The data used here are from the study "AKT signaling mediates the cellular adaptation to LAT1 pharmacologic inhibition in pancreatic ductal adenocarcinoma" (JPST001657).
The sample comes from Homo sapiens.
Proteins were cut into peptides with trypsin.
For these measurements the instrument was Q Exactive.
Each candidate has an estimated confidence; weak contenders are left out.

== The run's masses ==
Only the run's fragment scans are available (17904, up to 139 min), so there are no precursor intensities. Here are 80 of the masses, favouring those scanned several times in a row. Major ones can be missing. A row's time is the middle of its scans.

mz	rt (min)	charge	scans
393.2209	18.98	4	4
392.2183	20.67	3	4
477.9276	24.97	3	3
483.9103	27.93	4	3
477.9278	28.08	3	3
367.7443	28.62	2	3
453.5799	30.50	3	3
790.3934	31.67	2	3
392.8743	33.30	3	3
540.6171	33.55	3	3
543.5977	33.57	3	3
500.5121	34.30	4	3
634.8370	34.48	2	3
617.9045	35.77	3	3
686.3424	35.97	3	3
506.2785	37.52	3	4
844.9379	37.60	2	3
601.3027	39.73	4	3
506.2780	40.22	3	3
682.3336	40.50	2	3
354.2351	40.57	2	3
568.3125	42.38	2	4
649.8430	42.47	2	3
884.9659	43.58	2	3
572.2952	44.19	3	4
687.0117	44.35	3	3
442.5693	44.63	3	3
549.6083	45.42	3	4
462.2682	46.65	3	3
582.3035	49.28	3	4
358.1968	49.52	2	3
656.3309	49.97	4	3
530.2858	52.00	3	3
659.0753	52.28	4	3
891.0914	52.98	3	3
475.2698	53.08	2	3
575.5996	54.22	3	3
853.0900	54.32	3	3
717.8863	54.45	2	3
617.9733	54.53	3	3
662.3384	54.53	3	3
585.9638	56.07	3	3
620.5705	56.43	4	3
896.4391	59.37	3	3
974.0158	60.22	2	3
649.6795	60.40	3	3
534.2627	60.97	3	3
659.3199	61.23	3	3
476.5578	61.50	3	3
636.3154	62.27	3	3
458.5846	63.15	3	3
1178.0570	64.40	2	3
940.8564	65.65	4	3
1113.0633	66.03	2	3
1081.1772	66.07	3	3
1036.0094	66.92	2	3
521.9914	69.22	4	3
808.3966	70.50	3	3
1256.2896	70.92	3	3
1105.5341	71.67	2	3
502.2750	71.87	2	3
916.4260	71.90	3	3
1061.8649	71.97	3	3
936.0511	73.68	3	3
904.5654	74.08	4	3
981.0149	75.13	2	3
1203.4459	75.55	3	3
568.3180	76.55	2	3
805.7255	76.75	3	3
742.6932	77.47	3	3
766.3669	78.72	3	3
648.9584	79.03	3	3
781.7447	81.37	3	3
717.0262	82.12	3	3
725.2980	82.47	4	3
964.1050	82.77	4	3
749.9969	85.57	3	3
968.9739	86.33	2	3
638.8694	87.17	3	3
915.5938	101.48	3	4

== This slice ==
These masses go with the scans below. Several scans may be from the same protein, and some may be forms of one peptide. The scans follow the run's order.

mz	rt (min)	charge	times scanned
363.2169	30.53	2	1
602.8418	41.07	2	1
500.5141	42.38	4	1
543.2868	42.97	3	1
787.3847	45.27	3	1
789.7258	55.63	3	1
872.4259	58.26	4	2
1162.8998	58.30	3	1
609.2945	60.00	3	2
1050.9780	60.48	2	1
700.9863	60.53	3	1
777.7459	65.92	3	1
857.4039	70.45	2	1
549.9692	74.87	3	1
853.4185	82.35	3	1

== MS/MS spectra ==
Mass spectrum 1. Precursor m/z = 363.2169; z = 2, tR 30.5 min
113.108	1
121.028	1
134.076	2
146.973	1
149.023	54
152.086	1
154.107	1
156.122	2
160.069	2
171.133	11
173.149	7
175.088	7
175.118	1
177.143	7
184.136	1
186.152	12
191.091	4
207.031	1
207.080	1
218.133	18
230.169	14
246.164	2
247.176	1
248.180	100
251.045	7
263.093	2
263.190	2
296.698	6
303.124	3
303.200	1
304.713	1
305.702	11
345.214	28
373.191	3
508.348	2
Peaks accounted for: nothing assigned
Sequence: unidentified

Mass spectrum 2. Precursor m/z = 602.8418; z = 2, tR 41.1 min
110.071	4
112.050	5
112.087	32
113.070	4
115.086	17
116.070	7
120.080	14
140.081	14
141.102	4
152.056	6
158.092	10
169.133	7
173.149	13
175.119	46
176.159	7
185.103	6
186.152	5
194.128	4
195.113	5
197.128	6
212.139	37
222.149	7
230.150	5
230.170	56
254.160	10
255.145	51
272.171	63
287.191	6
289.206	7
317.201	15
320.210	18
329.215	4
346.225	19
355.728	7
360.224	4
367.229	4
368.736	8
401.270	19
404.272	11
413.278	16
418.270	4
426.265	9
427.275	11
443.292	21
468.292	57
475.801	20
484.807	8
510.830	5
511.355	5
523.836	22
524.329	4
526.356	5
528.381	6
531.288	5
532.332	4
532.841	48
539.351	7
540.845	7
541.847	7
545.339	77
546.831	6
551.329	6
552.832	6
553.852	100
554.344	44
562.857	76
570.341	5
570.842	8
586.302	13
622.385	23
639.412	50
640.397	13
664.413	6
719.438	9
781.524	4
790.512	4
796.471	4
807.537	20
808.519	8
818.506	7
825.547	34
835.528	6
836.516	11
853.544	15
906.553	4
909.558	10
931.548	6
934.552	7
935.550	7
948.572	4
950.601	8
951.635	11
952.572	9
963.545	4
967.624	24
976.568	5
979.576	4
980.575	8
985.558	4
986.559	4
Peaks accounted for:
175.119	y1+ +R
272.171	y2+ +P
468.292	y4+ +PV
287.191	b1+ +[+229.1629]-G
443.292	b2+ +R
158.092	y1-NH3+
254.160	y2-H2O+
255.145	y2-NH3+
551.329	y5-H3PO4+
664.413	y6-H3PO4+
426.265	b2-NH3+
539.351	b3-NH3+
639.412	b4-H3PO4+
320.210	b4-H3PO4++
368.736	b5-H3PO4++
835.528	b6-H3PO4+
418.270	b6-H3PO4++
528.381	a3+
553.852	precursor-H3PO4++
112.087	imm(R-NH3)
230.170	whole tag
Sequence: [+229.1629]-GRIT[+79.9663]PVPR
Confidence in the match: 99%
Lower-ranked matches: none
Source protein: KAT8 regulatory NSL complex subunit 2 (KANSL2, Q9H9L4)

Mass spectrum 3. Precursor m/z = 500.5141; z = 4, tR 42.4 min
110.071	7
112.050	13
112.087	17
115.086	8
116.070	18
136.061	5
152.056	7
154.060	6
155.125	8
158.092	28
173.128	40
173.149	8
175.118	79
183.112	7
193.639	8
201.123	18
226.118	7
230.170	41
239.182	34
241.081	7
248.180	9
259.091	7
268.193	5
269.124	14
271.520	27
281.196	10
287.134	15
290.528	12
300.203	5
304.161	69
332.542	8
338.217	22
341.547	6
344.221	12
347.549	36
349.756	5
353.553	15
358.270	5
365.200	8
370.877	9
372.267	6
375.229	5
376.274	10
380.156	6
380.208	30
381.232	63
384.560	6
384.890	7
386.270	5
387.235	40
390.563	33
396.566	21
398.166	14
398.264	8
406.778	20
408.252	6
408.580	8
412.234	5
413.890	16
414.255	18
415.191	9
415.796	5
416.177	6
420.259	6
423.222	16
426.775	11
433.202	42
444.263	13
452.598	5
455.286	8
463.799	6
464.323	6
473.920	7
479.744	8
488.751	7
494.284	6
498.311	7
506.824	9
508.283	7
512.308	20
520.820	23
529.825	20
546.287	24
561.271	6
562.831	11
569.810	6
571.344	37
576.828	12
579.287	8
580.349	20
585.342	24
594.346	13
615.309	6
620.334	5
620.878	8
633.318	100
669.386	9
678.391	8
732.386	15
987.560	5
Peaks accounted for:
175.118	y1+ +R
304.161	y2+ +E
433.202	y3+ +E
546.287	y4+ +I
633.318	y5+ +S
732.386	y6+ +V
386.270	b1+ +[+229.1629]-R
193.639	b1++
372.267	b2++ +K[+229.1629]
569.810	b6++
380.208	b6+++
423.222	b7+++ +E
158.092	y1-NH3+
287.134	y2-NH3+
415.191	y3-H2O+
416.177	y3-NH3+
615.309	y5-H2O+
406.778	b3-H3PO4++
463.799	b5-H3PO4++
520.820	b6-H3PO4++
585.342	b7-H3PO4++
678.391	b9-H3PO4++
112.087	imm(R-NH3)
230.170	whole tag
Sequence: [+229.1629]-RK[+229.1629]S[+79.9663]GGNEVSIEER
Confidence in the match: 99%
Lower-ranked matches: none
Source protein: WD repeat-containing protein 43 (WDR43, Q15061)

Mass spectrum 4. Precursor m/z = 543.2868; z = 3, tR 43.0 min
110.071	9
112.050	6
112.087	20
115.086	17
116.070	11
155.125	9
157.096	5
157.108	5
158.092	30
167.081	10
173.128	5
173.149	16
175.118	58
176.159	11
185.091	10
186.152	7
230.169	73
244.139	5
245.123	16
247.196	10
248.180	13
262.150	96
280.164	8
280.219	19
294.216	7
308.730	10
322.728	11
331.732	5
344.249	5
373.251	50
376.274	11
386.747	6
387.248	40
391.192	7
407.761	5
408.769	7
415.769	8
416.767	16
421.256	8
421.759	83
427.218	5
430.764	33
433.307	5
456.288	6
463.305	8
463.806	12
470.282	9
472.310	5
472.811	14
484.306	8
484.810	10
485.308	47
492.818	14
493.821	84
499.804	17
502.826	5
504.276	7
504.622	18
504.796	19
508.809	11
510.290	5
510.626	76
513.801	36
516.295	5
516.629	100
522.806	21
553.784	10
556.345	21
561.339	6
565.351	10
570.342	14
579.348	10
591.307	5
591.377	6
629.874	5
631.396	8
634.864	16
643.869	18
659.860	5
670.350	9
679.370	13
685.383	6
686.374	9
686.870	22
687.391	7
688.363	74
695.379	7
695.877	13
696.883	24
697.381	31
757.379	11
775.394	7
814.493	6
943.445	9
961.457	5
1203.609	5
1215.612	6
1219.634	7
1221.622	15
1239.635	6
Peaks accounted for:
175.118	y1+ +R
262.150	y2+ +S
391.192	y3+ +E
504.276	y4+ +L
591.307	y5+ +S
688.363	y6+ +P
294.216	b1++ +[+229.1629]-K[+229.1629]
322.728	b2++ +G
387.248	b3++ +E
157.108	y1-H2O+
158.092	y1-NH3+
244.139	y2-H2O+
245.123	y2-NH3+
670.350	y6-H2O+
757.379	y7-H3PO4+
943.445	y9-H3PO4+
421.759	b4-H3PO4++
470.282	b5-H3PO4++
513.801	b6-H3PO4++
553.784	b6-H2O++
1219.634	b7-H2O+
570.342	b7-H3PO4++
634.864	b8-H3PO4++
510.626	precursor-H3PO4+++
427.218	int PSLE
112.087	imm(R-NH3)
230.169	whole tag
Sequence: [+229.1629]-K[+229.1629]GES[+79.9663]PSLESR
Confidence in the match: 99%
Lower-ranked matches: none
Source protein: Polyhomeotic-like protein 3 (PHC3, Q8NDX5)

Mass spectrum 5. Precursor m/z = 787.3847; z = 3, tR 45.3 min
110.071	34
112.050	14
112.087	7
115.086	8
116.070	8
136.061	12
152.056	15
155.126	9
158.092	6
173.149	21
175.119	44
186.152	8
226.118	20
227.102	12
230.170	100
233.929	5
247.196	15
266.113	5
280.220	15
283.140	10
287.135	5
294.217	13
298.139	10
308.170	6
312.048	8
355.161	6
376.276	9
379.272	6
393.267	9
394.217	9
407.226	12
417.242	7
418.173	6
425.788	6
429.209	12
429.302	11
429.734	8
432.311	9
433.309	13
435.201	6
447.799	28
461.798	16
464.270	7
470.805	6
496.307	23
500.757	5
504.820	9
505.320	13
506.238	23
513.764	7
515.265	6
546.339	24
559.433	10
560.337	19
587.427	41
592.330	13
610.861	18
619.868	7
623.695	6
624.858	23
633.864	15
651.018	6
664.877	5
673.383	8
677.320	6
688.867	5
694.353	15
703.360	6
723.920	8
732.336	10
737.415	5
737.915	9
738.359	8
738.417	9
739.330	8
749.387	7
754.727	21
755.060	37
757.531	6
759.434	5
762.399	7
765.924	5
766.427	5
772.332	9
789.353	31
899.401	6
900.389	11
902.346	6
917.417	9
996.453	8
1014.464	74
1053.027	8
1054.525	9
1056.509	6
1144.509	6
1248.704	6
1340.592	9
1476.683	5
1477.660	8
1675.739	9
Peaks accounted for:
175.119	y1+ +R
435.201	y3+ +ME
506.238	y4+ +A
732.336	y6+ +PE
789.353	y7+ +G
917.417	y8+ +Q
1014.464	y9+ +P
587.427	b1+ +[+229.1629]-K[+229.1629]
294.217	b1++
393.267	b3++ +PT
461.798	b4++ +H
158.092	y1-NH3+
287.135	y2-NH3+
418.173	y3-NH3+
772.332	y7-NH3+
899.401	y8-H2O+
900.389	y8-NH3+
996.453	y9-H2O+
1340.592	y12-H3PO4+
739.330	y13-H3PO4++
1675.739	y15-H3PO4+
496.307	b5-H3PO4++
560.337	b6-H3PO4++
1248.704	b7-H3PO4+
624.858	b7-H3PO4++
673.383	b8-H3PO4++
737.415	b9-H3PO4++
765.924	b10-H3PO4++
559.433	a1+
757.531	a3+
754.727	precursor-H3PO4+++
226.118	int PQ
227.102	int EP
283.140	int PQG
298.139	int PEA
355.161	int QEP
110.071	imm(H)
112.087	imm(R-NH3)
230.170	whole tag
737.915	b9-H3PO4++ iso1
738.417	b9-H3PO4++ iso2
755.060	precursor-H3PO4+++ iso1
766.427	b10-H3PO4++ iso1
Sequence: [+229.1629]-K[+229.1629]PTHS[+79.9663]QEPQGPEAMER
Confidence in the match: 99%
Lower-ranked matches: none
Source protein: DNA-directed RNA polymerase I subunit RPA1 (POLR1A, O95602)

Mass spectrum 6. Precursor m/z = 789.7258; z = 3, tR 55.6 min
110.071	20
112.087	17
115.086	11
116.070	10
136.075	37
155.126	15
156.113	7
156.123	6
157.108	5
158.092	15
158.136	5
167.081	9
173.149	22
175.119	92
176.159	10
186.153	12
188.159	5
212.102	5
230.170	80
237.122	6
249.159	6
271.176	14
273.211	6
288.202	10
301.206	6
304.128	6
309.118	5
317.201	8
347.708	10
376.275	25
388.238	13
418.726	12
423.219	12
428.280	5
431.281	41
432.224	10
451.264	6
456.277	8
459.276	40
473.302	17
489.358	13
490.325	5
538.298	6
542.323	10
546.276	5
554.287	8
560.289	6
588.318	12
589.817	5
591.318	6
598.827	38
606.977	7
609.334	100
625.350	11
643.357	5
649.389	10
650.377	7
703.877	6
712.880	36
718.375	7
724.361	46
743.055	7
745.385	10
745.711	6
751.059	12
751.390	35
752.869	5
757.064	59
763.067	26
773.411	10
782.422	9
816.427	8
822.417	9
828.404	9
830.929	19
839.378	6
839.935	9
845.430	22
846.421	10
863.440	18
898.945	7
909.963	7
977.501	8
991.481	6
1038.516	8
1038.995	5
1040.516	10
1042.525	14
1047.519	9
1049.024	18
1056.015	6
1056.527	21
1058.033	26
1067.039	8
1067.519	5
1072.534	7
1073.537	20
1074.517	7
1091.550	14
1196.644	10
Peaks accounted for:
175.119	y1+ +R
288.202	y2+ +L
451.264	y3+ +Y
538.298	y4+ +S
609.334	y5+ +A
724.361	y6+ +D
1196.644	y8+ +K[+229.1629]D
598.827	y8++
712.880	y10++ +LD
317.201	b1+ +[+229.1629]-S
473.302	b2+ +R
157.108	y1-H2O+
158.092	y1-NH3+
271.176	y2-NH3+
591.318	y5-H2O+
589.817	y8-H2O++
703.877	y10-H2O++
898.945	y14-H3PO4++
456.277	b2-NH3+
542.323	b3-H3PO4+
845.430	b6-H3PO4+
423.219	b6-H3PO4++
1073.537	b8-H3PO4+
773.411	b10-H3PO4++
830.929	b11-H3PO4++
909.963	b13-H3PO4++
757.064	precursor-H3PO4+++
588.318	int DK[+229.1629]D
112.087	imm(R-NH3)
136.075	imm(Y)
230.170	whole tag
Sequence: [+229.1629]-SRS[+79.9663]TSDLDK[+229.1629]DDASYLR
Confidence in the match: 60%
Lower-ranked matches: [+229.1629]-SRSTS[+79.9663]DLDK[+229.1629]DDASYLR, 20%; [+229.1629]-SRST[+79.9663]SDLDK[+229.1629]DDASYLR, 15%
Source protein: Centrosomal protein of 192 kDa (CEP192, Q8TEP8)

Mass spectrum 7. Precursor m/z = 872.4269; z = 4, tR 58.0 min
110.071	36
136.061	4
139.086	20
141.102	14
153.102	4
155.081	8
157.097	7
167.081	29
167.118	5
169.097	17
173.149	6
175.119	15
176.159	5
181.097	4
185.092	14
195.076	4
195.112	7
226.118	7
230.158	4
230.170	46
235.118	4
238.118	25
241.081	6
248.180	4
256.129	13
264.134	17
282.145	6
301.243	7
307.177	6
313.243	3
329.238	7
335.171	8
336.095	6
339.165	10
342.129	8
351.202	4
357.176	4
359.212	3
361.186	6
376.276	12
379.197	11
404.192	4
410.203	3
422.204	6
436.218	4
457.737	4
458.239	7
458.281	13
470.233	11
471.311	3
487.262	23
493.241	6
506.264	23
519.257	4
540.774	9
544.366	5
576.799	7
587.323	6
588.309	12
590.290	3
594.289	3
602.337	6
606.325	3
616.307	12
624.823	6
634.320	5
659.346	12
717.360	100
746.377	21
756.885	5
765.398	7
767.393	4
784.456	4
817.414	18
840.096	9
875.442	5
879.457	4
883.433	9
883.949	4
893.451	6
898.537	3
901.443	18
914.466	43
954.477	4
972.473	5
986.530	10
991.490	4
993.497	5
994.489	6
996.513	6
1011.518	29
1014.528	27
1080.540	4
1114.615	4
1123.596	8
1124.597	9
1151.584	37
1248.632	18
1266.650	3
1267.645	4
Peaks accounted for:
175.119	y1+ +R
487.262	y4+ +PSQ
588.309	y5+ +T
659.346	y6+ +A
746.377	y7+ +S
817.414	y8+ +A
914.466	y9+ +P
457.737	y9++
1011.518	y10+ +P
506.264	y10++
329.238	b1+ +[+229.1629]-V
458.281	b2+ +E
602.337	b4+ +SG
717.360	b5+ +D
901.443	b7+ +PS
1014.528	b8+ +L
1151.584	b9+ +H
1248.632	b10+ +P
624.823	b10++
765.398	b13++ +PPS
470.233	y4-NH3+
994.489	y10-NH3+
1080.540	y11-H3PO4+
540.774	y11-H3PO4++
883.433	b7-H2O+
996.513	b8-H2O+
883.949	b16-H2O++
301.243	a1+
986.530	a8+
1123.596	a9+
141.102	int PA-CO
155.081	int PG
157.097	int PS-CO
167.081	int PS-H2O
167.118	int PP-CO
169.097	int PA
185.092	int PS
195.112	int PP
235.118	int HP
238.118	int PGT-H2O
256.129	int PGT
264.134	int PPS-H2O
282.145	int PPS
336.095	int PAS[+79.9663]
339.165	int PSPG
357.176	int TPSA
379.197	int PPPS
436.218	int PPSPG
110.071	imm(H)
230.170	whole tag
1124.597	a9+ iso1
Sequence: [+229.1629]-VESGDPSLHPPPSPGTPSATPAS[+79.9663]PPASATPSQR
Confidence in the match: 35%
Lower-ranked matches: [+229.1629]-VESGDPSLHPPPSPGT[+79.9663]PSATPASPPASATPSQR, 35%; [+229.1629]-VESGDPSLHPPPS[+79.9663]PGTPSATPASPPASATPSQR, 20%; [+229.1629]-VESGDPSLHPPPSPGTPSAT[+79.9663]PASPPASATPSQR, 5%
Source protein: Taperin (TPRN, Q4KMQ1)

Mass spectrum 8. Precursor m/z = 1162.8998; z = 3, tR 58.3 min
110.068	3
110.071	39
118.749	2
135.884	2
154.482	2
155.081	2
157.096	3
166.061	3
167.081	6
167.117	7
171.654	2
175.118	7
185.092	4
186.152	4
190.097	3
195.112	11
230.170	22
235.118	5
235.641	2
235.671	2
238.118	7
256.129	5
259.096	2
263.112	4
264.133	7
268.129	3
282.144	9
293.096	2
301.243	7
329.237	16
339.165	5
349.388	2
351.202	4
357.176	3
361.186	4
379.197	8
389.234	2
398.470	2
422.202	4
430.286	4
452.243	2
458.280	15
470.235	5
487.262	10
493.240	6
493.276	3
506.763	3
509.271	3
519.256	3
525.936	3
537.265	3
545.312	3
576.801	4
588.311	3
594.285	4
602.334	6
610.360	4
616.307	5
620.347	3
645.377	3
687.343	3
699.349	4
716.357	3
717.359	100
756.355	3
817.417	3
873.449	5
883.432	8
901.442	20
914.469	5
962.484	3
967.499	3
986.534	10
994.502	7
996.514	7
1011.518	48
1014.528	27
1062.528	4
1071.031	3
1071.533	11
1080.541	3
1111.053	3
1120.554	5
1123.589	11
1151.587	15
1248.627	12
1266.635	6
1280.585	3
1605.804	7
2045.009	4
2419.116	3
Peaks accounted for:
175.118	y1+ +R
487.262	y4+ +PSQ
588.311	y5+ +T
817.417	y8+ +ASA
914.469	y9+ +P
1011.518	y10+ +P
1266.635	y13+ +PAS
329.237	b1+ +[+229.1629]-V
458.280	b2+ +E
545.312	b3+ +S
602.334	b4+ +G
717.359	b5+ +D
901.442	b7+ +PS
1014.528	b8+ +L
1151.587	b9+ +H
470.235	y4-NH3+
994.502	y10-NH3+
1080.541	y11-H2O+
1071.031	y23-H3PO4++
699.349	b5-H2O+
883.432	b7-H2O+
996.514	b8-H2O+
301.243	a1+
430.286	a2+
873.449	a7+
986.534	a8+
1123.589	a9+
155.081	int PG
157.096	int PS-CO
167.081	int PS-H2O
167.117	int PP-CO
185.092	int PS
195.112	int PP
235.118	int HP
238.118	int PGT-H2O
256.129	int PGT
264.133	int PPS-H2O
282.144	int PPS
339.165	int PSPG
357.176	int TPSA
379.197	int PPPS
537.265	int PPSPGT
110.071	imm(H)
230.170	whole tag
Sequence: [+229.1629]-VESGDPSLHPPPSPGTPSAT[+79.9663]PASPPASATPSQR
Confidence in the match: 40%
Lower-ranked matches: [+229.1629]-VESGDPSLHPPPS[+79.9663]PGTPSATPASPPASATPSQR, 25%; [+229.1629]-VESGDPSLHPPPSPGT[+79.9663]PSATPASPPASATPSQR, 20%; [+229.1629]-VESGDPSLHPPPSPGTPSATPAS[+79.9663]PPASATPSQR, 10%
Source protein: Taperin (TPRN, Q4KMQ1)

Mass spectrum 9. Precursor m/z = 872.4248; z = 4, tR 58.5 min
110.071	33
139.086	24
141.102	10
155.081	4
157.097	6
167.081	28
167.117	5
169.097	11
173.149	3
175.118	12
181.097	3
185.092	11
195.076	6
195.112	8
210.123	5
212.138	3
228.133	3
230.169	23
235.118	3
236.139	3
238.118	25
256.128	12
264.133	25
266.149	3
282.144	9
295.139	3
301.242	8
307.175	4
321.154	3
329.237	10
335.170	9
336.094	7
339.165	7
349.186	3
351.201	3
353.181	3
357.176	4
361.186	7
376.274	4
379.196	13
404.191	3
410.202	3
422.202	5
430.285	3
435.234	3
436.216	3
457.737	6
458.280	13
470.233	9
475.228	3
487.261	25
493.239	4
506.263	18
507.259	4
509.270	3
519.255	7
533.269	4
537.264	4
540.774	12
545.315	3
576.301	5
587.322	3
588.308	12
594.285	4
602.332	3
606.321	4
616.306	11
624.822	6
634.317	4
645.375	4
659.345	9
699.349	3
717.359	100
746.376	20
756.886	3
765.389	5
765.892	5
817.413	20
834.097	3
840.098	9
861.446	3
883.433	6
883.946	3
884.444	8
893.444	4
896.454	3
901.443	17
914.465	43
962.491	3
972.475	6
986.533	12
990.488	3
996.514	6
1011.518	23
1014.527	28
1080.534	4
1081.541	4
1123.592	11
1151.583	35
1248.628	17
Peaks accounted for:
175.118	y1+ +R
487.261	y4+ +PSQ
588.308	y5+ +T
659.345	y6+ +A
746.376	y7+ +S
817.413	y8+ +A
914.465	y9+ +P
457.737	y9++
1011.518	y10+ +P
506.263	y10++
329.237	b1+ +[+229.1629]-V
458.280	b2+ +E
545.315	b3+ +S
602.332	b4+ +G
717.359	b5+ +D
901.443	b7+ +PS
1014.527	b8+ +L
1151.583	b9+ +H
576.301	b9++
1248.628	b10+ +P
624.822	b10++
765.389	b13++ +PPS
470.233	y4-NH3+
896.454	y9-H2O+
1080.534	y11-H3PO4+
540.774	y11-H3PO4++
699.349	b5-H2O+
883.433	b7-H2O+
996.514	b8-H2O+
883.946	b16-H2O++
301.242	a1+
430.285	a2+
986.533	a8+
1123.592	a9+
141.102	int PA-CO
155.081	int PG
157.097	int PS-CO
167.081	int PS-H2O
167.117	int PP-CO
169.097	int PA
185.092	int PS
195.112	int PP
235.118	int HP
238.118	int PGT-H2O
256.128	int PGT
264.133	int PPS-H2O
266.149	int PPA
282.144	int PPS
336.094	int PAS[+79.9663]
339.165	int PSPG
353.181	int PGTP
357.176	int TPSA
379.196	int PPPS
435.234	int PSLH
436.216	int PPSPG
533.269	int PPPSPG
537.264	int PPSPGT
110.071	imm(H)
230.169	whole tag
765.892	b13++ iso1
1081.541	y11-H3PO4+ iso1
Sequence: [+229.1629]-VESGDPSLHPPPSPGTPSATPAS[+79.9663]PPASATPSQR
Confidence in the match: 90%
Lower-ranked matches: [+229.1629]-VESGDPSLHPPPSPGT[+79.9663]PSATPASPPASATPSQR, 5%
Source protein: Taperin (TPRN, Q4KMQ1)

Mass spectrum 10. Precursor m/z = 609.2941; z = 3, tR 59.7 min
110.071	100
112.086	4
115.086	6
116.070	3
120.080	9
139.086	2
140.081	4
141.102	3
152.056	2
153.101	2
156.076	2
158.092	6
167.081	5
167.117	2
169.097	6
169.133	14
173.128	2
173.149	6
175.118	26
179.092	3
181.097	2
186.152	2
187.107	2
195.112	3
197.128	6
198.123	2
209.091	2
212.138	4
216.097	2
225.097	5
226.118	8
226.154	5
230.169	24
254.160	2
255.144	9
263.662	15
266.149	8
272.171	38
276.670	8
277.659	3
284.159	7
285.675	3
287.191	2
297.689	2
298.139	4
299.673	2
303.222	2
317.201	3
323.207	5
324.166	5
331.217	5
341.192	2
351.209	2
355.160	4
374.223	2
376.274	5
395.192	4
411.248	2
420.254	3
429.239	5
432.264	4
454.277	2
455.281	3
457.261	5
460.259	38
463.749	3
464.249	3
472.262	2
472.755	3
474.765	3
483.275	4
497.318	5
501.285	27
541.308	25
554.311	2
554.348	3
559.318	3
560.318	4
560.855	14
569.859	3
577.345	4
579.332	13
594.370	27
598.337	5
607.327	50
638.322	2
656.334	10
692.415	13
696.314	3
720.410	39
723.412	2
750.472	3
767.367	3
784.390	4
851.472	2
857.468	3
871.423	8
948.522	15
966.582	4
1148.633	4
Peaks accounted for:
175.118	y1+ +R
272.171	y2+ +P
559.318	y5+ +SLS
331.217	b1+ +[+229.1629]-T
460.259	b2+ +E
607.327	b3+ +F
720.410	b4+ +L
857.468	b5+ +H
429.239	b5++
158.092	y1-NH3+
254.160	y2-H2O+
255.144	y2-NH3+
341.192	y3-H2O+
454.277	y4-H2O+
541.308	y5-H2O+
656.334	y6-H2O+
784.390	y7-H2O+
871.423	y8-H3PO4+
463.749	b6-H3PO4++
303.222	a1+
432.264	a2+
579.332	a3+
692.415	a4+
110.071	imm(H)
112.086	imm(R-NH3)
120.080	imm(F)
230.169	whole tag
464.249	b6-H3PO4++ iso1
Sequence: [+229.1629]-TEFLHS[+79.9663]QN[+0.9840]SLSPR
Confidence in the match: 45%
Lower-ranked matches: [+229.1629]-TEFLHS[+79.9663]Q[+0.9840]NSLSPR, 35%; [+229.1629]-TEFLHS[+79.9663]QNSLSPR at M+1, 5%
Source protein: Signal-induced proliferation-associated protein 1 (SIPA1, Q96FS4)

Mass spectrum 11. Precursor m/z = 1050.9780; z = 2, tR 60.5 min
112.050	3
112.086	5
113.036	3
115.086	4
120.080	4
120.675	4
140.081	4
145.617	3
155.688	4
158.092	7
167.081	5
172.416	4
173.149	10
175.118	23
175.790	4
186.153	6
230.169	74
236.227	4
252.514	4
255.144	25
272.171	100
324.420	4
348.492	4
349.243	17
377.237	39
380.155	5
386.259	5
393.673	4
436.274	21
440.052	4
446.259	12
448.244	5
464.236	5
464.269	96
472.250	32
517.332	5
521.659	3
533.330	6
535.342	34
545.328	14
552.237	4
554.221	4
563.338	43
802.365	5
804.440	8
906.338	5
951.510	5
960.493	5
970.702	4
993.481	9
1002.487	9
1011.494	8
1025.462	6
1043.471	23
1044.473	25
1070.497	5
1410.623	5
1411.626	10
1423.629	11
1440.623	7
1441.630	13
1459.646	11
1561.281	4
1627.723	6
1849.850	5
Peaks accounted for:
175.118	y1+ +R
272.171	y2+ +P
472.250	y4+ +AE
802.365	y7+ +QSD
1043.471	y10+ +PGS
377.237	b1+ +[+229.1629]-F
464.269	b2+ +S
563.338	b3+ +V
804.440	b6+ +PSG
158.092	y1-NH3+
255.144	y2-NH3+
1025.462	y10-H2O+
1440.623	y15-H3PO4+
446.259	b2-H2O+
545.328	b3-H2O+
960.493	b8-H3PO4+
349.243	a1+
436.274	a2+
535.342	a3+
112.086	imm(R-NH3)
120.080	imm(F)
230.169	whole tag
1044.473	y10+ iso1
Sequence: [+229.1629]-FSVPSGSS[+79.9663]PGSQSDAEPR
Confidence in the match: 85%
Lower-ranked matches: [+229.1629]-FSVPSGS[+79.9663]SPGSQSDAEPR, 15%
Source protein: Centrosomal protein of 192 kDa (CEP192, Q8TEP8)

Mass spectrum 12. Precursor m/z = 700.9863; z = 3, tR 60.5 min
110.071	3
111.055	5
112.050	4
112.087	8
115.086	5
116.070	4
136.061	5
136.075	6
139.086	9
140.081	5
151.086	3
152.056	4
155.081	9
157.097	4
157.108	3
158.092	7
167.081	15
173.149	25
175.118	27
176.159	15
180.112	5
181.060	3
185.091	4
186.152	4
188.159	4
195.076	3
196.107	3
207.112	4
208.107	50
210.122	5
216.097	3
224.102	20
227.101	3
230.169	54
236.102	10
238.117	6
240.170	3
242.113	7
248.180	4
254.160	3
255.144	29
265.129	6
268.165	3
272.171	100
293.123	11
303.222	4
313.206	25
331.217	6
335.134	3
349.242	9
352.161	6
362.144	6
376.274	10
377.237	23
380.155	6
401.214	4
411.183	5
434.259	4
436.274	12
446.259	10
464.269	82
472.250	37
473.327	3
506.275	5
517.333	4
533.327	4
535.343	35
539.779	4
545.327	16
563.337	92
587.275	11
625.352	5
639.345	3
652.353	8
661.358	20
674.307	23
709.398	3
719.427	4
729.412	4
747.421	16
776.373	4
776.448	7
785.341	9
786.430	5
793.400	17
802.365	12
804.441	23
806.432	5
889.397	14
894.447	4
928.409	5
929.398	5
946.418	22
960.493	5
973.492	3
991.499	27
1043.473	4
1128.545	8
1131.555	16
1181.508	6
Same neutral mass as scan 11, at another charge and at about the same time. Recurring here: that scan's b2+, b3+, b6+, y1+, y2+, y4+, y7+ and y10+.
Peaks accounted for:
175.118	y1+ +R
272.171	y2+ +P
401.214	y3+ +E
472.250	y4+ +A
587.275	y5+ +D
674.307	y6+ +S
802.365	y7+ +Q
889.397	y8+ +S
946.418	y9+ +G
1043.473	y10+ +P
377.237	b1+ +[+229.1629]-F
464.269	b2+ +S
563.337	b3+ +V
747.421	b5+ +PS
804.441	b6+ +G
157.108	y1-H2O+
158.092	y1-NH3+
254.160	y2-H2O+
255.144	y2-NH3+
785.341	y7-NH3+
928.409	y9-H2O+
929.398	y9-NH3+
446.259	b2-H2O+
545.327	b3-H2O+
729.412	b5-H2O+
786.430	b6-H2O+
960.493	b8-H3PO4+
349.242	a1+
436.274	a2+
535.343	a3+
719.427	a5+
776.448	a6+
155.081	int PG
157.097	int PS-CO
167.081	int PS-H2O
185.091	int PS
216.097	int SQ
224.102	int PSG-H2O
227.101	int EP
242.113	int PSG
112.087	imm(R-NH3)
230.169	whole tag
Sequence: [+229.1629]-FSVPSGSS[+79.9663]PGSQSDAEPR
Confidence in the match: 75%
Lower-ranked matches: [+229.1629]-FSVPSGS[+79.9663]SPGSQSDAEPR, 20%
Source protein: Centrosomal protein of 192 kDa (CEP192, Q8TEP8)

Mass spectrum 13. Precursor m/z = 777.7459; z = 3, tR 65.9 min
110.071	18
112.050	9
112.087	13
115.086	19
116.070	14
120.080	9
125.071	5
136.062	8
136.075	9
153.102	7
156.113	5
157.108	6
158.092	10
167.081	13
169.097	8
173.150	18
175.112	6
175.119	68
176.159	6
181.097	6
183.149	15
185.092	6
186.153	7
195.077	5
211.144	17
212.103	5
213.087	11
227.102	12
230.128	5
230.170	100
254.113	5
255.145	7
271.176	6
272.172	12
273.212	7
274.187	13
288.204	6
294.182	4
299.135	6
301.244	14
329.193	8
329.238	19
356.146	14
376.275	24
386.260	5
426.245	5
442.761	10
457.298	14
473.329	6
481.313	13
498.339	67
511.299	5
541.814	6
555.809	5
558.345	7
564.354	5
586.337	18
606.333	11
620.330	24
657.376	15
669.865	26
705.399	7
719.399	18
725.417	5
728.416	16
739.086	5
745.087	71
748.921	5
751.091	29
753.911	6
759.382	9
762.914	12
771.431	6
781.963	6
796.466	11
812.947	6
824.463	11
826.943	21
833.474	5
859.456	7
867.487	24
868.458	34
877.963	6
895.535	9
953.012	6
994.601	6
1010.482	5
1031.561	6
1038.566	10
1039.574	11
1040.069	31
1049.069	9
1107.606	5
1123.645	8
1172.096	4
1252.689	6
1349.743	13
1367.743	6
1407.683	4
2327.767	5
Peaks accounted for:
175.119	y1+ +R
288.204	y2+ +L
498.339	y4+ +PL
329.238	b1+ +[+229.1629]-V
457.298	b2+ +Q
586.337	b3+ +E
657.376	b4+ +A
728.416	b5+ +A
442.761	b6++ +R
555.809	b8++ +PE
620.330	b9++ +E
669.865	b10++ +V
719.399	b11++ +V
762.914	b12++ +S
826.943	b13++ +Q
157.108	y1-H2O+
158.092	y1-NH3+
271.176	y2-NH3+
481.313	y4-NH3+
796.466	y7-H3PO4+
895.535	y8-H3PO4+
994.601	y9-H3PO4+
1123.645	y10-H3PO4+
1252.689	y11-H3PO4+
1349.743	y12-H3PO4+
824.463	y15-H3PO4++
953.012	y17-H3PO4++
867.487	b6-NH3+
753.911	b12-H2O++
868.458	b14-H3PO4++
301.244	a1+
558.345	a3+
745.087	precursor-H3PO4+++
183.149	int PL-CO
211.144	int PL
227.102	int PE
356.146	int PEE
112.087	imm(R-NH3)
230.170	whole tag
Sequence: [+229.1629]-VQEAARPEEVVSQT[+79.9663]PLLR
Confidence in the match: 98%
Lower-ranked matches: none
Source protein: PHD and RING finger domain-containing protein 1 (PHRF1, Q9P1Y6)

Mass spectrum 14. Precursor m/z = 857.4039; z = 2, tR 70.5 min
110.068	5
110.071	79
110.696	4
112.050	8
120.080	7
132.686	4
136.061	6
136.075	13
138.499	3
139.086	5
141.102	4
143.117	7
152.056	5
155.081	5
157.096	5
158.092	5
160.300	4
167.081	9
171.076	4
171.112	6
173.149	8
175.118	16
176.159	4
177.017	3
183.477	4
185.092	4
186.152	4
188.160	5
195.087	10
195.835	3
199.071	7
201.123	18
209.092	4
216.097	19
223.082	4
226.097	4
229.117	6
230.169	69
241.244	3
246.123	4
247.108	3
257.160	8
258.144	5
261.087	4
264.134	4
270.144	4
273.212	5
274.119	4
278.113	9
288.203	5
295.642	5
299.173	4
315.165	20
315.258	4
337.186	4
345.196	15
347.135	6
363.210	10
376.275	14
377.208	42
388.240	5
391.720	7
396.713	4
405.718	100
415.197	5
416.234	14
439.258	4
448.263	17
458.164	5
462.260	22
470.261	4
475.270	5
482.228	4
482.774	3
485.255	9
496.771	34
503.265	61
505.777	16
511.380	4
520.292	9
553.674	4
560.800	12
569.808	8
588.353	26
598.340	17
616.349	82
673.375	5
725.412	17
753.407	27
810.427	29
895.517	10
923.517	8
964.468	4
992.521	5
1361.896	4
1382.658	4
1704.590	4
Peaks accounted for:
345.196	b1+ +[+229.1629]-D
416.234	b2+ +A
503.265	b3+ +S
616.349	b4+ +L
753.407	b5+ +H
810.427	b6+ +G
405.718	b6++
923.517	b7+ +L
462.260	b7++
505.777	b8++ +S
569.808	b9++ +Q
201.123	y2-H3PO4+
315.165	y3-H3PO4+
485.255	b3-H2O+
598.340	b4-H2O+
396.713	b6-H2O++
496.771	b8-H2O++
560.800	b9-H2O++
388.240	a2+
475.270	a3+
588.353	a4+
725.412	a5+
895.517	a7+
143.117	int GL-CO
171.112	int GL
195.087	int HG
216.097	int SQ
258.144	int GLS
278.113	int YN
110.071	imm(H)
136.075	imm(Y)
230.169	whole tag
Sequence: [+229.1629]-DASLHGLSQYNS[+79.9663]L
Confidence in the match: 90%
Lower-ranked matches: [+229.1629]-DASLHGLS[+79.9663]QYNSL, 5%
Source protein: Isoform 4 of Microtubule cross-linking factor 1 (MTCL1, Q9Y4B5-4)

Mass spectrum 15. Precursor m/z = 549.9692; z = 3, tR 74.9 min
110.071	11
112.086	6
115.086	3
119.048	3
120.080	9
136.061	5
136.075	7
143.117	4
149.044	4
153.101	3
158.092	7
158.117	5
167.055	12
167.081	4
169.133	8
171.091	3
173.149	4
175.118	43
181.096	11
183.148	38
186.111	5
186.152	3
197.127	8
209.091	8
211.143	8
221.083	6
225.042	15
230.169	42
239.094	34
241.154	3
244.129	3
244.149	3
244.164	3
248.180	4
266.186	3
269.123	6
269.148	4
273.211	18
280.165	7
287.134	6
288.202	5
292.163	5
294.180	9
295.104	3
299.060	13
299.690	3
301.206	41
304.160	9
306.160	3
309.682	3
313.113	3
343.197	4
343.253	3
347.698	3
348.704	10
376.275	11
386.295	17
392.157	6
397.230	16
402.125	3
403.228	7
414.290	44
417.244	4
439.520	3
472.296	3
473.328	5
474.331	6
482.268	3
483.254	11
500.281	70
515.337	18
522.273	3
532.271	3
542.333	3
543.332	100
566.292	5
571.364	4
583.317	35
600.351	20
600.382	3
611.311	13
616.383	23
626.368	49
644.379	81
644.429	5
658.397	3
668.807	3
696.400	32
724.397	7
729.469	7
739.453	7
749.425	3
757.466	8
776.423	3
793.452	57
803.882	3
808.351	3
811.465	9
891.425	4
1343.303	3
Peaks accounted for:
175.118	y1+ +R
304.160	y2+ +E
403.228	y3+ +V
500.281	y4+ +P
891.425	y7+ +PIT[+79.9663]
301.206	b1+ +[+229.1629]-A
414.290	b2+ +L
543.332	b3+ +E
644.379	b4+ +T
757.466	b5+ +I
158.092	y1-NH3+
287.134	y2-NH3+
482.268	y4-H2O+
483.254	y4-NH3+
583.317	y5-H3PO4+
292.163	y5-H3PO4++
696.400	y6-H3PO4+
348.704	y6-H3PO4++
793.452	y7-H3PO4+
397.230	y7-H3PO4++
626.368	b4-H2O+
739.453	b5-H2O+
273.211	a1+
386.295	a2+
515.337	a3+
616.383	a4+
729.469	a5+
169.133	int PV-CO
183.148	int IP-CO
197.127	int PV
211.143	int IP
295.104	int IT[+79.9663]
392.157	int PIT[+79.9663]
112.086	imm(R-NH3)
230.169	whole tag
Sequence: [+229.1629]-ALETIPIT[+79.9663]PVER
Confidence in the match: 99%
Lower-ranked matches: none
Source protein: Bridge-like lipid transfer protein family member 1 (BLTP1, Q2LD37)

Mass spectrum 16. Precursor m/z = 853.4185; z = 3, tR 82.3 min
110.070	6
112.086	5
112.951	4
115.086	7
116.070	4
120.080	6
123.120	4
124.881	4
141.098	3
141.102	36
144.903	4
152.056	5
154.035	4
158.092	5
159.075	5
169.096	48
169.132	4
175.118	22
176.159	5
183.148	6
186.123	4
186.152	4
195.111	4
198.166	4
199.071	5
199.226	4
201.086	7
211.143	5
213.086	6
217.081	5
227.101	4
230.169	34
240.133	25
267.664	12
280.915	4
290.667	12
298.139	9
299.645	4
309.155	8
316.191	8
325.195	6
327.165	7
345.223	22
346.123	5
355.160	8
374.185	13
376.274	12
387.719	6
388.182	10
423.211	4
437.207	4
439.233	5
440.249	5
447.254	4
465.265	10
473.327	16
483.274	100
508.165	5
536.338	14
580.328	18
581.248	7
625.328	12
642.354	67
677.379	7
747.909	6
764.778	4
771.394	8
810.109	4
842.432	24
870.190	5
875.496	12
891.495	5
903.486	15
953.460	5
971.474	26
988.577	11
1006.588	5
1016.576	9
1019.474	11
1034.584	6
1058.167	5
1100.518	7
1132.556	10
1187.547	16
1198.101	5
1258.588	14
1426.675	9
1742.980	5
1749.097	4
Peaks accounted for:
175.118	y1+ +R
345.223	y3+ +GL
642.354	y6+ +PAE
771.394	y7+ +E
842.432	y8+ +A
971.474	y9+ +E
1100.518	y10+ +E
1187.547	y11+ +S
1258.588	y12+ +A
1426.675	y14+ +PA
581.248	b3+ +[+229.1629]-PSS[+79.9663]
1019.474	b7+
1132.556	b8+ +L
158.092	y1-NH3+
625.328	y6-NH3+
953.460	y9-H2O+
483.274	b3-H3PO4+
580.328	b4-H3PO4+
677.379	b5-H3PO4+
1034.584	b8-H3PO4+
141.102	int PA-CO
159.075	int AS
169.096	int PA
183.148	int LP-CO
195.111	int PP
199.071	int SE-H2O
201.086	int EA
211.143	int LP
217.081	int SE
227.101	int EP
240.133	int PAA
298.139	int AEP
327.165	int PAAS
346.123	int SEE
355.160	int PAEG
439.233	int PPPF
112.086	imm(R-NH3)
120.080	imm(F)
230.169	whole tag
Sequence: [+229.1629]-PSS[+79.9663]PPPFLPAASEEAEPAEGLR
Confidence in the match: 80%
Lower-ranked matches: [+229.1629]-PS[+79.9663]SPPPFLPAASEEAEPAEGLR, 20%
Source protein: Taperin (TPRN, Q4KMQ1)

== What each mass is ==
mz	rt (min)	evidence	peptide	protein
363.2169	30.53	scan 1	unlabelled	-
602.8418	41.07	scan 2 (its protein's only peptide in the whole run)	[+229.1629]-GRIT[+79.9663]PVPR	KANSL2 (rests on one peptide)
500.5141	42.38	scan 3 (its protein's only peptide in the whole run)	[+229.1629]-RK[+229.1629]S[+79.9663]GGNEVSIEER	WDR43 (rests on one peptide)
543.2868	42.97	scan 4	[+229.1629]-K[+229.1629]GES[+79.9663]PSLESR	PHC3
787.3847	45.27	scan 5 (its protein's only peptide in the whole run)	[+229.1629]-K[+229.1629]PTHS[+79.9663]QEPQGPEAMER	POLR1A (rests on one peptide)
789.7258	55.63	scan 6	[+229.1629]-SRS[+79.9663]TSDLDK[+229.1629]DDASYLR (site uncertain)	CEP192
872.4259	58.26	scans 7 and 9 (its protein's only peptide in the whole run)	[+229.1629]-VESGDPSLHPPPSPGTPSATPAS[+79.9663]PPASATPSQR (site uncertain)	TPRN (rests on one peptide)
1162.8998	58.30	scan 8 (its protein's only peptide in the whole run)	[+229.1629]-VESGDPSLHPPPSPGTPSAT[+79.9663]PASPPASATPSQR (site uncertain)	TPRN (rests on one peptide)
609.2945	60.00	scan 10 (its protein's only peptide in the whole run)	[+229.1629]-TEFLHS[+79.9663]QN[+0.9840]SLSPR (uncertain)	SIPA1 (rests on one peptide)
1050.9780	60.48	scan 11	[+229.1629]-FSVPSGSS[+79.9663]PGSQSDAEPR (site uncertain)	CEP192
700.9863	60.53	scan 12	[+229.1629]-FSVPSGSS[+79.9663]PGSQSDAEPR (site uncertain)	CEP192
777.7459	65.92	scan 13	[+229.1629]-VQEAARPEEVVSQT[+79.9663]PLLR	PHRF1
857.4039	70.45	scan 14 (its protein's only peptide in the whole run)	[+229.1629]-DASLHGLSQYNS[+79.9663]L (site uncertain)	MTCL1 (rests on one peptide)
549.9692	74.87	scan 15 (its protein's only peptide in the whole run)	[+229.1629]-ALETIPIT[+79.9663]PVER	BLTP1 (rests on one peptide)
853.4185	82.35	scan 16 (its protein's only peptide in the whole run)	[+229.1629]-PSS[+79.9663]PPPFLPAASEEAEPAEGLR (site uncertain)	TPRN (rests on one peptide)

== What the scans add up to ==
- Scans 6, 11 and 12: 2 peptides of Centrosomal protein of 192 kDa (CEP192, Q8TEP8). These scans cover residues 69-86 and 563-578 of its 2537 residues.
- Scans 7, 8, 9 and 16: 2 peptides of Taperin (TPRN, Q4KMQ1). These scans cover residues 252-284 and 416-437 of its 711 residues.